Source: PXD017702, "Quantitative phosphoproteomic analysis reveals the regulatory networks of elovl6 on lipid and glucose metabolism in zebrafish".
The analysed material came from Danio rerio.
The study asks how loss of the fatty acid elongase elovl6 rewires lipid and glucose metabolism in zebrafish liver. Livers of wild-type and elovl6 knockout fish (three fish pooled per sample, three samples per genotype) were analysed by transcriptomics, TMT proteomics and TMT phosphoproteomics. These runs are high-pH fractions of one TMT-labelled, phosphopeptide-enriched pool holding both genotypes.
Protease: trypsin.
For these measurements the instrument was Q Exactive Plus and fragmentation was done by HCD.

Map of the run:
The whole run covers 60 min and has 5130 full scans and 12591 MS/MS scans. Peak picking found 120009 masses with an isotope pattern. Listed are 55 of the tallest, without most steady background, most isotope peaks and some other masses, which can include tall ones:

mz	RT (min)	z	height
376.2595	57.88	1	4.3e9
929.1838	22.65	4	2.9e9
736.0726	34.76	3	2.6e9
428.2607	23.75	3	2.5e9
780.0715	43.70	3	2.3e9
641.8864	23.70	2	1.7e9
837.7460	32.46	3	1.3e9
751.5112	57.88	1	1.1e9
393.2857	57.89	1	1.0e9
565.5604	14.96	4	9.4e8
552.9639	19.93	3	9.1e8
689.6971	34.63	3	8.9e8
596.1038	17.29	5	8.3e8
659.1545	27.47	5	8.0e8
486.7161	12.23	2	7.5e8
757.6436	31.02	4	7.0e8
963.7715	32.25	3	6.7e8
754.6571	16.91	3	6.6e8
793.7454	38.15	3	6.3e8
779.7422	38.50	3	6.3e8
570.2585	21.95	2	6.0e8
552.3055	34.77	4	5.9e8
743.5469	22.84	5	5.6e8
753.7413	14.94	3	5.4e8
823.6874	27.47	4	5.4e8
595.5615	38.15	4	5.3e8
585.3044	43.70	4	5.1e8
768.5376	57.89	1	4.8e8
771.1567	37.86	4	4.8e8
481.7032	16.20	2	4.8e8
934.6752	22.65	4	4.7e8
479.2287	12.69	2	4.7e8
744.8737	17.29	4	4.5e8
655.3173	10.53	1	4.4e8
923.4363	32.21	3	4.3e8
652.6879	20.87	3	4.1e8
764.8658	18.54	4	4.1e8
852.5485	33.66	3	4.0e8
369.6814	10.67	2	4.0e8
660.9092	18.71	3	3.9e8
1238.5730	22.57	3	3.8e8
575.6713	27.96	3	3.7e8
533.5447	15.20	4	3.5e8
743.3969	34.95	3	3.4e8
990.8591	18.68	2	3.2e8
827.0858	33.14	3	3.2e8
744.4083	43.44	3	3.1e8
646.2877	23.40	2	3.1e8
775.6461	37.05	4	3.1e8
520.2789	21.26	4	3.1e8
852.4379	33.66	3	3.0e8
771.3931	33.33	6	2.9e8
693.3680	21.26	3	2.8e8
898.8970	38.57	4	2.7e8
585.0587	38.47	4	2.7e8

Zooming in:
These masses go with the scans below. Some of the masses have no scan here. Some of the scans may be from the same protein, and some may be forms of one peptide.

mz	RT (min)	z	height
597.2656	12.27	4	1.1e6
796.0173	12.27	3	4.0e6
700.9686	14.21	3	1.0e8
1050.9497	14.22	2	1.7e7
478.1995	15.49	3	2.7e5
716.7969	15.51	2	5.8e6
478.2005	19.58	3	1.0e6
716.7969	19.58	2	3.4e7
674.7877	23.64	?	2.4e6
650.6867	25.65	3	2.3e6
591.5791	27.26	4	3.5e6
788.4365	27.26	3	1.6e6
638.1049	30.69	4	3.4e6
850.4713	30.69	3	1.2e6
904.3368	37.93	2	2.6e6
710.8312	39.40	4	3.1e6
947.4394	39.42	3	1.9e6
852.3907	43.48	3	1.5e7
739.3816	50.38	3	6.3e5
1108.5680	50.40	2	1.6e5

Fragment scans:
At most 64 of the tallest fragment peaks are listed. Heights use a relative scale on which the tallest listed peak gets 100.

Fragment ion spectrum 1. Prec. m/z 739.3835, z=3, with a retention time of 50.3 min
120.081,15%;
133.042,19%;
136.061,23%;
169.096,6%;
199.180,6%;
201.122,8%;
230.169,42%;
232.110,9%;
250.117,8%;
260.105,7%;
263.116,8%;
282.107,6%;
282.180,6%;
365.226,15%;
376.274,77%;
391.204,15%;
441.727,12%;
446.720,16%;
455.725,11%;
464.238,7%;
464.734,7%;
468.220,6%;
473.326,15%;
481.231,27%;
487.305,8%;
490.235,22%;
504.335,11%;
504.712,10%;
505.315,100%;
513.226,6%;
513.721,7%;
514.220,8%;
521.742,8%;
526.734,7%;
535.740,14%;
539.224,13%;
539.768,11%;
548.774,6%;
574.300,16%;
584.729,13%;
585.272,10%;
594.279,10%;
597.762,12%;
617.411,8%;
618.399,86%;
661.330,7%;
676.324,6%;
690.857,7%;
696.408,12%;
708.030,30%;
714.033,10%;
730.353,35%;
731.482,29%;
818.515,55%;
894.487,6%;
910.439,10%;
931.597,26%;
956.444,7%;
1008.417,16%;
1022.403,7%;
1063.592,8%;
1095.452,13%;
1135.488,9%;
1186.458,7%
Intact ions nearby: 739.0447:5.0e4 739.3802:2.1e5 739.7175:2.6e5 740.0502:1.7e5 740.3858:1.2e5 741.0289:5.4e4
Peak identities:
| m/z | ion |
|---|---|
| 376.274 | y1 |
| 505.315 | y2 |
| 618.399 | y3 |
| 731.482 | y4 |
| 818.515 | y5 |
| 931.597 | y6 |
| 574.300 | b4 |
| 661.330 | b5 |
| 1186.458 | b9 |
| 487.305 | y2-H2O |
| 730.353 | b6-H3PO4 |
| 1008.417 | b8-H2O |
| 201.122 | internal LS |
| 232.110 | internal C[Carbamidomethyl]V-CO |
| 260.105 | internal C[Carbamidomethyl]V |
| 133.042 | imm C(cam) |
| 230.169 | intact tag |
Match: [TMT6plex]-AEGSSS[Phospho]PTC[Carbamidomethyl]VLSLIEK[TMT6plex]
Estimated confidence: 0.95
From: FYVE, RhoGEF and PH domain-containing protein 1 isoform X1 (fgd1, A0A8N7T6X2)

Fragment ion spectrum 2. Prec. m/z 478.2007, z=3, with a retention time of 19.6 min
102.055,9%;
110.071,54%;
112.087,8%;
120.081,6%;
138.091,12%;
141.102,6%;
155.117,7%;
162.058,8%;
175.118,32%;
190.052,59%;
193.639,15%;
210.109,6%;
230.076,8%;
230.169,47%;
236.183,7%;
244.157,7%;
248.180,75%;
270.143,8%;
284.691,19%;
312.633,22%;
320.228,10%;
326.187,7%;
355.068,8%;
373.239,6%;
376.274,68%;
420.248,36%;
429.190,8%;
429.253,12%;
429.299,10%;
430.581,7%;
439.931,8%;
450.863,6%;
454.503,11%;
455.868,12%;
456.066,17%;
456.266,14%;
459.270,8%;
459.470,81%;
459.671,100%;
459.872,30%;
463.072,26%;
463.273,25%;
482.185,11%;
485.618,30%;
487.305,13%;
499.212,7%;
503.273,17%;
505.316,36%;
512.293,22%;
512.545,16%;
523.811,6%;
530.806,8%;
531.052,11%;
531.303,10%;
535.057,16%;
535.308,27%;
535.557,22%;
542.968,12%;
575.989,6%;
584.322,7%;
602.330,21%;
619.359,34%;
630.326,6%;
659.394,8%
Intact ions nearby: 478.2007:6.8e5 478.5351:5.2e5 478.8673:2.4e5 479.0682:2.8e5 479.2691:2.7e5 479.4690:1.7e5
Peak identities:
| m/z | ion |
|---|---|
| 376.274 | y1 |
| 505.316 | y2 |
| 619.359 | y3 |
| 190.052 | b1 |
| 487.305 | y2-H2O |
| 244.157 | y2-H2O²⁺ |
| 602.330 | y3-NH3 |
| 162.058 | a1 |
| 102.055 | imm E |
| 230.169 | intact tag |
Match: [Acetyl]-M[Oxidation]DNDS[Phospho]INEK[TMT6plex]
Estimated confidence: 0.95
From: Caveolin (cav1, Q6YLH9)

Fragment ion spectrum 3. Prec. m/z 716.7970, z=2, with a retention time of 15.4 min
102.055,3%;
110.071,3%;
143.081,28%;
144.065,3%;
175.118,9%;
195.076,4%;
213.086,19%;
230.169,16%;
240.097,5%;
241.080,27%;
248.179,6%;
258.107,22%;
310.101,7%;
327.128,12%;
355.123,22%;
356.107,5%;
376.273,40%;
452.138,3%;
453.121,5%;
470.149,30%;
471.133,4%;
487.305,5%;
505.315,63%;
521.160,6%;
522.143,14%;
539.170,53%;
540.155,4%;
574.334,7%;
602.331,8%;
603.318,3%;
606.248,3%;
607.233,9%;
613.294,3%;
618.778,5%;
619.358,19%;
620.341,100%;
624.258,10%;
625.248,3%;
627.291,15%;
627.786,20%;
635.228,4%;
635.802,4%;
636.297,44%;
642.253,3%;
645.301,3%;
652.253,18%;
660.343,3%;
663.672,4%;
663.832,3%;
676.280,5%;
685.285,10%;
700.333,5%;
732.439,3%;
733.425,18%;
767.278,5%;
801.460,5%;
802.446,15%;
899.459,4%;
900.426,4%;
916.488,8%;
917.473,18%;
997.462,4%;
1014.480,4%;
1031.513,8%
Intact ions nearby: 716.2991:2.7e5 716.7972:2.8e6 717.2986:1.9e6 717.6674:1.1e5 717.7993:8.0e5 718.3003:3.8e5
Same neutral mass as scan 2, in a different charge state, but 4 min earlier. Recurring here: that scan's y1, y2 and y3.
Peak identities:
| m/z | ion |
|---|---|
| 376.273 | y1 |
| 505.315 | y2 |
| 619.358 | y3 |
| 732.439 | y4 |
| 487.305 | y2-H2O |
| 602.331 | y3-NH3 |
| 801.460 | y5-H3PO4 |
| 916.488 | y6-H3PO4 |
| 241.080 | b2-CH4SO |
| 355.123 | b3-CH4SO |
| 470.149 | b4-CH4SO |
| 102.055 | imm E |
| 230.169 | intact tag |
Match: [Acetyl]-M[Oxidation]DNDS[Phospho]INEK[TMT6plex]
Estimated confidence: 0.99
From: Caveolin (cav1, Q6YLH9)

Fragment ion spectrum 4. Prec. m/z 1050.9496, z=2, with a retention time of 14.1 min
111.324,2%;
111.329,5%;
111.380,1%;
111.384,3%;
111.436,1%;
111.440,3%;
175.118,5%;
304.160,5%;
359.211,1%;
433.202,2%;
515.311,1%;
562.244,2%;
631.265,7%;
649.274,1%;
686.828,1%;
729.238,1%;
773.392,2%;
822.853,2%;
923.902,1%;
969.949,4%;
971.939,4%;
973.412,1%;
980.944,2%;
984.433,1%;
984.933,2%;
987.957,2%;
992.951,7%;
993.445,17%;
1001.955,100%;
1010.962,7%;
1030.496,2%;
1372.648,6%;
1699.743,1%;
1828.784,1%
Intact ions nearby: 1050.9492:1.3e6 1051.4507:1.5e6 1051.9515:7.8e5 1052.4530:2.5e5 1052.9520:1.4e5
Peak identities:
| m/z | ion |
|---|---|
| 175.118 | y1 |
| 304.160 | y2 |
| 433.202 | y3 |
| 562.244 | y4 |
| 729.238 | y5 |
| 359.211 | b1 |
| 515.311 | b2 |
| 773.392 | b4 |
| 1030.496 | b6 |
| 1372.648 | b9 |
| 686.828 | b9²⁺ |
| 631.265 | y5-H3PO4 |
| 973.412 | y8-H3PO4 |
| 822.853 | y13-H3PO4²⁺ |
| 1699.743 | b12-H3PO4 |
| 1828.784 | b13-H3PO4 |
| 1001.955 | precursor-H3PO4²⁺ |
Match: [TMT6plex]-EREEQEINDS[Phospho]EEER
Estimated confidence: 0.99
From: Heterogeneous nuclear ribonucleoproteins C1/C2 isoform X1 (hnrnpc, A0AB32TXW0)

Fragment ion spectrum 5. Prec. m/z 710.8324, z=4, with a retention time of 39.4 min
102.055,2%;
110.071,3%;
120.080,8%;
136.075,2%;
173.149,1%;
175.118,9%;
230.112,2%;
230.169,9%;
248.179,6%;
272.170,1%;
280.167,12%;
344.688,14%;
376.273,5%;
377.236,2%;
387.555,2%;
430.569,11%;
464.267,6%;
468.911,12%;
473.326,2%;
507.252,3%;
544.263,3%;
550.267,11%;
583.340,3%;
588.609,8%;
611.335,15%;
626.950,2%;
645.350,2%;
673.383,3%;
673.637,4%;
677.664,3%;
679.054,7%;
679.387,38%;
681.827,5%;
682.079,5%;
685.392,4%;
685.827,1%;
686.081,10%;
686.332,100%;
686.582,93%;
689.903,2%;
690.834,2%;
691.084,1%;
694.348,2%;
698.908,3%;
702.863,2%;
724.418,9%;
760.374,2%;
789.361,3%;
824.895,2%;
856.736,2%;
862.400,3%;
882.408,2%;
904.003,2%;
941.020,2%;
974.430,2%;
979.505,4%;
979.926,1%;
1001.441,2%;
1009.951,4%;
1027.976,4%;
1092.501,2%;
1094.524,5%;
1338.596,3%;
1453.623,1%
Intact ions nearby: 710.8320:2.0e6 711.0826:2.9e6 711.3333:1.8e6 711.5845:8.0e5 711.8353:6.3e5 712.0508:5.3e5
Peak identities:
| m/z | ion |
|---|---|
| 175.118 | y1 |
| 280.167 | y4²⁺ |
| 344.688 | y5²⁺ |
| 387.555 | y7³⁺ |
| 645.350 | y8²⁺ |
| 430.569 | y8³⁺ |
| 702.863 | y9²⁺ |
| 468.911 | y9³⁺ |
| 760.374 | y10²⁺ |
| 507.252 | y10³⁺ |
| 824.895 | y11²⁺ |
| 550.267 | y11³⁺ |
| 882.408 | y12²⁺ |
| 588.609 | y12³⁺ |
| 626.950 | y13³⁺ |
| 377.236 | b1 |
| 464.267 | b2 |
| 611.335 | b3 |
| 724.418 | b4 |
| 694.348 | y9-NH3²⁺ |
| 974.430 | y14-H3PO4²⁺ |
| 1009.951 | y15-H3PO4²⁺ |
| 979.505 | b7-H3PO4 |
| 1094.524 | b8-H3PO4 |
| 1338.596 | b10-H3PO4 |
| 1453.623 | b11-H3PO4 |
| 1027.976 | b14-H3PO4²⁺ |
| 1092.501 | b15-H3PO4²⁺ |
| 583.340 | a3 |
| 686.332 | precursor-H3PO4⁴⁺ |
| 102.055 | imm E |
| 120.080 | imm F |
| 230.169 | intact tag |
| 686.582 | precursor-H3PO4⁴⁺ M+1 |
Match: [TMT6plex]-FSFLAS[Phospho]DDEDDEK[TMT6plex]DEVRER
Estimated confidence: 0.99
From: SET domain-containing 1A, histone lysine methyltransferase (setd1a, E9QGQ0)

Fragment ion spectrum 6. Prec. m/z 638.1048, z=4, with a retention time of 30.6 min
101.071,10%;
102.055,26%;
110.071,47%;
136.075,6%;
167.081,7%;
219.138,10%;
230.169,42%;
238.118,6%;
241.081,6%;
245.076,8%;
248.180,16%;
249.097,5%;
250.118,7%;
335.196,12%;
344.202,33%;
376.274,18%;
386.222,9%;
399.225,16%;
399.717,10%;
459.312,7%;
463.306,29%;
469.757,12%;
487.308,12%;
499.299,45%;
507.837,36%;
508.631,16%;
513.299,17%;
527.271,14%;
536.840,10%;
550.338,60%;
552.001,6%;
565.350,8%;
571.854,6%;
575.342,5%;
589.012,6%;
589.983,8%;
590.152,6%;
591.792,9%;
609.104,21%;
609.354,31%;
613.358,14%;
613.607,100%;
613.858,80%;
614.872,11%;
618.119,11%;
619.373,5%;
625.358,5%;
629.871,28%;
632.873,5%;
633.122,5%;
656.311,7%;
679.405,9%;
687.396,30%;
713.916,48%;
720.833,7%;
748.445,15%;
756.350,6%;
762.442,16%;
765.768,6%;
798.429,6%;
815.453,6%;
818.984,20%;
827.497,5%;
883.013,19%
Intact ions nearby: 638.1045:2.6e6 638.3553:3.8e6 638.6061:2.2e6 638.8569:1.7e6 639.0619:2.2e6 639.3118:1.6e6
Peak identities:
| m/z | ion |
|---|---|
| 376.274 | y1 |
| 463.306 | y2 |
| 550.338 | y3 |
| 687.396 | y4 |
| 344.202 | y4²⁺ |
| 815.453 | y5 |
| 513.299 | y7²⁺ |
| 487.308 | b5²⁺ |
| 536.840 | b6²⁺ |
| 565.350 | b7²⁺ |
| 629.871 | b8²⁺ |
| 679.405 | b9²⁺ |
| 335.196 | y4-H2O²⁺ |
| 798.429 | y5-NH3 |
| 399.225 | y5-H2O²⁺ |
| 399.717 | y5-NH3²⁺ |
| 713.916 | b10-H3PO4²⁺ |
| 762.442 | b11-H3PO4²⁺ |
| 818.984 | b12-H3PO4²⁺ |
| 883.013 | b13-H3PO4²⁺ |
| 613.607 | precursor-H3PO4⁴⁺ |
| 101.071 | imm Q |
| 102.055 | imm E |
| 110.071 | imm H |
| 230.169 | intact tag |
| 613.858 | precursor-H3PO4⁴⁺ M+1 |
Match: [TMT6plex]-SVK[TMT6plex]AEVGEVS[Phospho]PLQHSSK[TMT6plex]
Estimated confidence: 0.99
From: Heterogeneous nuclear ribonucleoproteins C1/C2 isoform X1 (hnrnpc, A0AB32TXW0)

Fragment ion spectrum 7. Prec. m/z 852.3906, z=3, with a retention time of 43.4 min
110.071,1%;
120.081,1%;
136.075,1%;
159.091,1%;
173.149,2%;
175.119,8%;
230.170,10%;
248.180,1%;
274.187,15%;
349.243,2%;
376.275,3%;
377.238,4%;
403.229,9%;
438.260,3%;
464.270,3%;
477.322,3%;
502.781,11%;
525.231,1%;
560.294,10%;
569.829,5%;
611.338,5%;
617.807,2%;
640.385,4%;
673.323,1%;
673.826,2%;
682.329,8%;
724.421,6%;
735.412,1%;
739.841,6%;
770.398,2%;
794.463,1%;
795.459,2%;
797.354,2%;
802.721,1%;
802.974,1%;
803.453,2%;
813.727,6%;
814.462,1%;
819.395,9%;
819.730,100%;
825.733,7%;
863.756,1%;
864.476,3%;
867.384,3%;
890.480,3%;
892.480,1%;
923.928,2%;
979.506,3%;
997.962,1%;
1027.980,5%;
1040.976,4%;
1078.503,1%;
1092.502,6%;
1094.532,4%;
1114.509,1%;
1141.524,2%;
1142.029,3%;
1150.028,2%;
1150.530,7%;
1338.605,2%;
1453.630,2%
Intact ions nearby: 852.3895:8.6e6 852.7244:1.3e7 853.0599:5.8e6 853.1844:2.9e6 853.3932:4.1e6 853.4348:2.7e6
Compared with scan 5, the neutral mass is about 285.15 Da lighter. The peaks in common include that scan's b1, b2, b3, b4 and y1. Shifted by that mass, divided by the ion's charge: scan 5's y8²⁺ to 502.781 (y6²⁺ here), y9²⁺ to 560.294 (y7²⁺ here), y10²⁺ to 617.807 (y8²⁺ here), y11²⁺ to 682.329 (y9²⁺ here), y12²⁺ to 739.841 (y10²⁺ here).
Peak identities:
| m/z | ion |
|---|---|
| 175.119 | y1 |
| 274.187 | y2 |
| 403.229 | y3 |
| 438.260 | y5²⁺ |
| 502.781 | y6²⁺ |
| 560.294 | y7²⁺ |
| 617.807 | y8²⁺ |
| 682.329 | y9²⁺ |
| 739.841 | y10²⁺ |
| 797.354 | y11²⁺ |
| 377.238 | b1 |
| 464.270 | b2 |
| 611.338 | b3 |
| 724.421 | b4 |
| 795.459 | b5 |
| 673.323 | y9-H2O²⁺ |
| 867.384 | y13-H3PO4²⁺ |
| 923.928 | y14-H3PO4²⁺ |
| 1040.976 | y16-H3PO4²⁺ |
| 864.476 | b6-H3PO4 |
| 979.506 | b7-H3PO4 |
| 1094.532 | b8-H3PO4 |
| 1338.605 | b10-H3PO4 |
| 1453.630 | b11-H3PO4 |
| 1027.980 | b14-H3PO4²⁺ |
| 1092.502 | b15-H3PO4²⁺ |
| 1142.029 | b16-H3PO4²⁺ |
| 349.243 | a1 |
| 819.730 | precursor-H3PO4³⁺ |
| 120.081 | imm F |
| 230.170 | intact tag |
| 673.826 | y9-H2O²⁺ M+1 |
Match: [TMT6plex]-FSFLAS[Phospho]DDEDDEK[TMT6plex]DEVR
Estimated confidence: 0.99
From: SET domain-containing 1A, histone lysine methyltransferase (setd1a, E9QGQ0)

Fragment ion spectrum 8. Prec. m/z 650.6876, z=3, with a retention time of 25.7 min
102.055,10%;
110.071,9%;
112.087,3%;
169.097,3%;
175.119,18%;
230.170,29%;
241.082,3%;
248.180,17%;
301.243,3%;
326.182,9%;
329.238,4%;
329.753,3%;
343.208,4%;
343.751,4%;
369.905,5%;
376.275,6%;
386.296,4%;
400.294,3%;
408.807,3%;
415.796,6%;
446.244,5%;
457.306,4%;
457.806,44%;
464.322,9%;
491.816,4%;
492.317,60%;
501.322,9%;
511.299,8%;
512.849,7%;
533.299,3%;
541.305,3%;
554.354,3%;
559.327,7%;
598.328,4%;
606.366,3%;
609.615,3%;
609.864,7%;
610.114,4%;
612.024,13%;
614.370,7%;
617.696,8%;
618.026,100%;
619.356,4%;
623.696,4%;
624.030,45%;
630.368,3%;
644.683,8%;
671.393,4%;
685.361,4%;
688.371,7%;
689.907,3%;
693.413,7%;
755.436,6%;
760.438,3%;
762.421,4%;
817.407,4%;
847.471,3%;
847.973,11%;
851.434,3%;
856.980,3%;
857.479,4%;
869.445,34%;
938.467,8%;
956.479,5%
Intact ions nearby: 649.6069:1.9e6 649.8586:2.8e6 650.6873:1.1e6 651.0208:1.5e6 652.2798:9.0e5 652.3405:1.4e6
Peak identities:
| m/z | ion |
|---|---|
| 175.119 | y1 |
| 343.208 | y3 |
| 511.299 | y5 |
| 598.328 | y6 |
| 685.361 | y7 |
| 869.445 | y9 |
| 329.238 | b1 |
| 343.751 | b2²⁺ |
| 400.294 | b3²⁺ |
| 457.806 | b4²⁺ |
| 541.305 | b5²⁺ |
| 326.182 | y3-NH3 |
| 851.434 | y9-H2O |
| 938.467 | y10-H3PO4 |
| 762.421 | y13-H3PO4²⁺ |
| 492.317 | b5-H3PO4²⁺ |
| 671.393 | b9-H3PO4²⁺ |
| 755.436 | b11-H3PO4²⁺ |
| 301.243 | a1 |
| 618.026 | precursor-H3PO4³⁺ |
| 644.683 | precursor-H2O³⁺ |
| 169.097 | internal PA |
| 112.087 | imm R-NH3 |
| 230.170 | intact tag |
Match: [TMT6plex]-VK[TMT6plex]LDS[Phospho]PSSSPAPAR
Estimated confidence: 0.99
From: Diacylglycerol kinase theta (dgkq, A0AC58H8X6)

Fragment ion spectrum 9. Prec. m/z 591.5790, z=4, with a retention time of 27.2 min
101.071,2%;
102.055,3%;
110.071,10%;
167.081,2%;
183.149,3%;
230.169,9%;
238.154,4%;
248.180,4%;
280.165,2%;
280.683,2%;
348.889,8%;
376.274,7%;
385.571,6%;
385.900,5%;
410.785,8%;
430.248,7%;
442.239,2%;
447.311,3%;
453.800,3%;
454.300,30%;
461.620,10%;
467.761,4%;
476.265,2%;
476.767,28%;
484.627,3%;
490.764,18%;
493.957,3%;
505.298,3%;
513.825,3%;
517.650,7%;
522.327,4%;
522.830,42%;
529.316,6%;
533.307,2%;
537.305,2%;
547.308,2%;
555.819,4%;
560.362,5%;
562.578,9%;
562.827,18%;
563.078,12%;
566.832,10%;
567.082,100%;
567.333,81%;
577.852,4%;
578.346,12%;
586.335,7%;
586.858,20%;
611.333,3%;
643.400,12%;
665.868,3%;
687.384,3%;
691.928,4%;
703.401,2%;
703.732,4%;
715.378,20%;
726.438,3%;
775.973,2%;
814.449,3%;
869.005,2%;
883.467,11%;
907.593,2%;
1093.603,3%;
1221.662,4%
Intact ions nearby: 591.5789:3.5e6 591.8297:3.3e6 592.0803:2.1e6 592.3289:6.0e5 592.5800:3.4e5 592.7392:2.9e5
Peak identities:
| m/z | ion |
|---|---|
| 376.274 | y1 |
| 410.785 | y3²⁺ |
| 907.593 | y4 |
| 454.300 | y4²⁺ |
| 522.830 | y5²⁺ |
| 348.889 | y5³⁺ |
| 586.858 | y6²⁺ |
| 643.400 | y7²⁺ |
| 691.928 | y8²⁺ |
| 461.620 | y8³⁺ |
| 430.248 | b2 |
| 529.316 | b3 |
| 586.335 | b4 |
| 715.378 | b5 |
| 814.449 | b6 |
| 513.825 | y5-H2O²⁺ |
| 577.852 | y6-H2O²⁺ |
| 578.346 | y6-NH3²⁺ |
| 726.438 | y9-H3PO4²⁺ |
| 775.973 | y10-H3PO4²⁺ |
| 869.005 | y12-H3PO4²⁺ |
| 883.467 | b7-H3PO4 |
| 1093.603 | b9-H3PO4 |
| 1221.662 | b10-H3PO4 |
| 687.384 | a5 |
| 567.082 | precursor-H3PO4⁴⁺ |
| 101.071 | imm Q |
| 102.055 | imm E |
| 110.071 | imm H |
| 230.169 | intact tag |
| 567.333 | precursor-H3PO4⁴⁺ M+1 |
Match: [TMT6plex]-AEVGEVS[Phospho]PLQHSSK[TMT6plex]K[TMT6plex]
Estimated confidence: 0.99
From: Heterogeneous nuclear ribonucleoproteins C1/C2 isoform X1 (hnrnpc, A0AB32TXW0)

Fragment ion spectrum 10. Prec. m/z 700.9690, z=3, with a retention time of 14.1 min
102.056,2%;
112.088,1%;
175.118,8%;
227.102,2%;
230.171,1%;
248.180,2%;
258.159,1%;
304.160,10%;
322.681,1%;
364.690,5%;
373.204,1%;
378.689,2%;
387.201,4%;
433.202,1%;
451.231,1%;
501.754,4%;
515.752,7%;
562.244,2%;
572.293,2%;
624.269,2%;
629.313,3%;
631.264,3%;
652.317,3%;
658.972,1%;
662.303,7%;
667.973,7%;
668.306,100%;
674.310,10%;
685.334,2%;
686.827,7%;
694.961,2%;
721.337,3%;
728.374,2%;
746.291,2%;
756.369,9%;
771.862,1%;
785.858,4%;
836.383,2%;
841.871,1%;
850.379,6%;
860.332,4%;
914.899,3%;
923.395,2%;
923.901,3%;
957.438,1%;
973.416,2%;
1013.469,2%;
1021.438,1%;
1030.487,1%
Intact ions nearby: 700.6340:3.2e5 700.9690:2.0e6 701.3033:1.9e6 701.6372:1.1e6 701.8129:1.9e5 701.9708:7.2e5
The same neutral mass as scan 4, at another charge and at about the same time. The peaks in common include scan 4's b6, b9²⁺, y1, y2, y3 and y4.
Peak identities:
| m/z | ion |
|---|---|
| 175.118 | y1 |
| 304.160 | y2 |
| 433.202 | y3 |
| 562.244 | y4 |
| 258.159 | b2²⁺ |
| 322.681 | b3²⁺ |
| 387.201 | b4²⁺ |
| 451.231 | b5²⁺ |
| 1030.487 | b6 |
| 515.752 | b6²⁺ |
| 572.293 | b7²⁺ |
| 629.313 | b8²⁺ |
| 686.827 | b9²⁺ |
| 631.264 | y5-H3PO4 |
| 746.291 | y6-H3PO4 |
| 860.332 | y7-H3PO4 |
| 973.416 | y8-H3PO4 |
| 756.369 | b4-NH3 |
| 378.689 | b4-NH3²⁺ |
| 1013.469 | b6-NH3 |
| 721.337 | b10-H3PO4²⁺ |
| 785.858 | b11-H3PO4²⁺ |
| 850.379 | b12-H3PO4²⁺ |
| 914.899 | b13-H3PO4²⁺ |
| 668.306 | precursor-H3PO4³⁺ |
| 694.961 | precursor-H2O³⁺ |
| 102.056 | imm E |
| 112.088 | imm R-NH3 |
| 230.171 | intact tag |
Match: [TMT6plex]-EREEQEINDS[Phospho]EEER
Estimated confidence: 0.99
From: Heterogeneous nuclear ribonucleoproteins C1/C2 isoform X1 (hnrnpc, A0AB32TXW0)

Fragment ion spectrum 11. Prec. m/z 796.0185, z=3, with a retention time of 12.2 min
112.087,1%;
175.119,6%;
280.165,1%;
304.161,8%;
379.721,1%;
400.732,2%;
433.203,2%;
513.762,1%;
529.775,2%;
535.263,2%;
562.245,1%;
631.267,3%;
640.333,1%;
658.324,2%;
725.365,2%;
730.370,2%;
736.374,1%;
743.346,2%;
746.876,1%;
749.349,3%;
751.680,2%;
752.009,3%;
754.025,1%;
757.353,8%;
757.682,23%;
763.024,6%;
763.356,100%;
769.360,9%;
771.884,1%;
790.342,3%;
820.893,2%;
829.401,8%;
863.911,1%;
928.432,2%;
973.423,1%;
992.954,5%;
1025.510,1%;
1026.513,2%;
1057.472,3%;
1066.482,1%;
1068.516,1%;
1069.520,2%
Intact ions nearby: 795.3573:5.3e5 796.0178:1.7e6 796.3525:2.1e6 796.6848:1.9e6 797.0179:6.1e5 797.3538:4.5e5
Against scan 10, this peptide measures about 285.15 Da heavier. Shared peaks include scan 10's y1, y2, y3 and y4. Shifted by that mass, divided by the ion's charge: scan 10's b2²⁺ to 400.732 (b4²⁺ here), b4²⁺ to 529.775 (b6²⁺ here), b6²⁺ to 658.324 (b8²⁺ here), b8²⁺ to 771.884 (b10²⁺ here), b9²⁺ to 829.401 (b11²⁺ here).
Peak identities:
| m/z | ion |
|---|---|
| 175.119 | y1 |
| 304.161 | y2 |
| 433.203 | y3 |
| 562.245 | y4 |
| 400.732 | b4²⁺ |
| 529.775 | b6²⁺ |
| 658.324 | b8²⁺ |
| 771.884 | b10²⁺ |
| 829.401 | b11²⁺ |
| 631.267 | y5-H3PO4 |
| 973.423 | y8-H3PO4 |
| 820.893 | b11-NH3²⁺ |
| 863.911 | b12-H3PO4²⁺ |
| 928.432 | b13-H3PO4²⁺ |
| 992.954 | b14-H3PO4²⁺ |
| 1057.472 | b15-H3PO4²⁺ |
| 763.356 | precursor-H3PO4³⁺ |
| 790.342 | precursor-NH3³⁺ |
| 112.087 | imm R-NH3 |
Match: [TMT6plex]-EREREEQEINDS[Phospho]EEER
Estimated confidence: 0.99
From: Heterogeneous nuclear ribonucleoproteins C1/C2 isoform X1 (hnrnpc, A0AB32TXW0)

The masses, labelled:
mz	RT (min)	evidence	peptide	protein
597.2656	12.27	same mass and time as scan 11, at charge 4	[TMT6plex]-EREREEQEINDS[Phospho]EEER	hnrnpc
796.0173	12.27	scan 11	[TMT6plex]-EREREEQEINDS[Phospho]EEER	hnrnpc
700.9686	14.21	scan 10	[TMT6plex]-EREEQEINDS[Phospho]EEER	hnrnpc
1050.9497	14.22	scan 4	[TMT6plex]-EREEQEINDS[Phospho]EEER	hnrnpc
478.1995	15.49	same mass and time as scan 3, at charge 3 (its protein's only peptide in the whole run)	[Acetyl]-M[Oxidation]DNDS[Phospho]INEK[TMT6plex]	cav1 (rests on one peptide)
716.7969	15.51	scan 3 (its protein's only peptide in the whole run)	[Acetyl]-M[Oxidation]DNDS[Phospho]INEK[TMT6plex]	cav1 (rests on one peptide)
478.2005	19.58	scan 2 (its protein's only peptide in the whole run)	[Acetyl]-M[Oxidation]DNDS[Phospho]INEK[TMT6plex]	cav1 (rests on one peptide)
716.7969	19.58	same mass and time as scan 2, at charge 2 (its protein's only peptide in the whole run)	[Acetyl]-M[Oxidation]DNDS[Phospho]INEK[TMT6plex]	cav1 (rests on one peptide)
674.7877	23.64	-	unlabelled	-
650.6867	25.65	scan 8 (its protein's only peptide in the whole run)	[TMT6plex]-VK[TMT6plex]LDS[Phospho]PSSSPAPAR	dgkq (rests on one peptide)
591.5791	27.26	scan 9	[TMT6plex]-AEVGEVS[Phospho]PLQHSSK[TMT6plex]K[TMT6plex]	hnrnpc
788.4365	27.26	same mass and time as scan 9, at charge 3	[TMT6plex]-AEVGEVS[Phospho]PLQHSSK[TMT6plex]K[TMT6plex]	hnrnpc
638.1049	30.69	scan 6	[TMT6plex]-SVK[TMT6plex]AEVGEVS[Phospho]PLQHSSK[TMT6plex]	hnrnpc
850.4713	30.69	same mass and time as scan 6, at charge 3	[TMT6plex]-SVK[TMT6plex]AEVGEVS[Phospho]PLQHSSK[TMT6plex]	hnrnpc
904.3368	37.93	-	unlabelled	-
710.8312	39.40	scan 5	[TMT6plex]-FSFLAS[Phospho]DDEDDEK[TMT6plex]DEVRER	setd1a
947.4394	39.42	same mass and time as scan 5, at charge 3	[TMT6plex]-FSFLAS[Phospho]DDEDDEK[TMT6plex]DEVRER	setd1a
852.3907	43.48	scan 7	[TMT6plex]-FSFLAS[Phospho]DDEDDEK[TMT6plex]DEVR	setd1a
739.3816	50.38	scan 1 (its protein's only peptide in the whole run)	[TMT6plex]-AEGSSS[Phospho]PTC[Carbamidomethyl]VLSLIEK[TMT6plex]	fgd1 (rests on one peptide)
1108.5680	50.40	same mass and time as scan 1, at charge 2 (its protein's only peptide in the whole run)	[TMT6plex]-AEGSSS[Phospho]PTC[Carbamidomethyl]VLSLIEK[TMT6plex]	fgd1 (rests on one peptide)

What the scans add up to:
- Scans 4, 6, 9, 10 and 11: 4 peptides of Heterogeneous nuclear ribonucleoproteins C1/C2 isoform X1 (hnrnpc, A0AB32TXW0). These scans cover residues 320-353 of its 484 residues.
- Scans 5 and 7: 2 peptides of SET domain-containing 1A, histone lysine methyltransferase (setd1a, E9QGQ0). These scans cover residues 731-749 of its 2253 residues.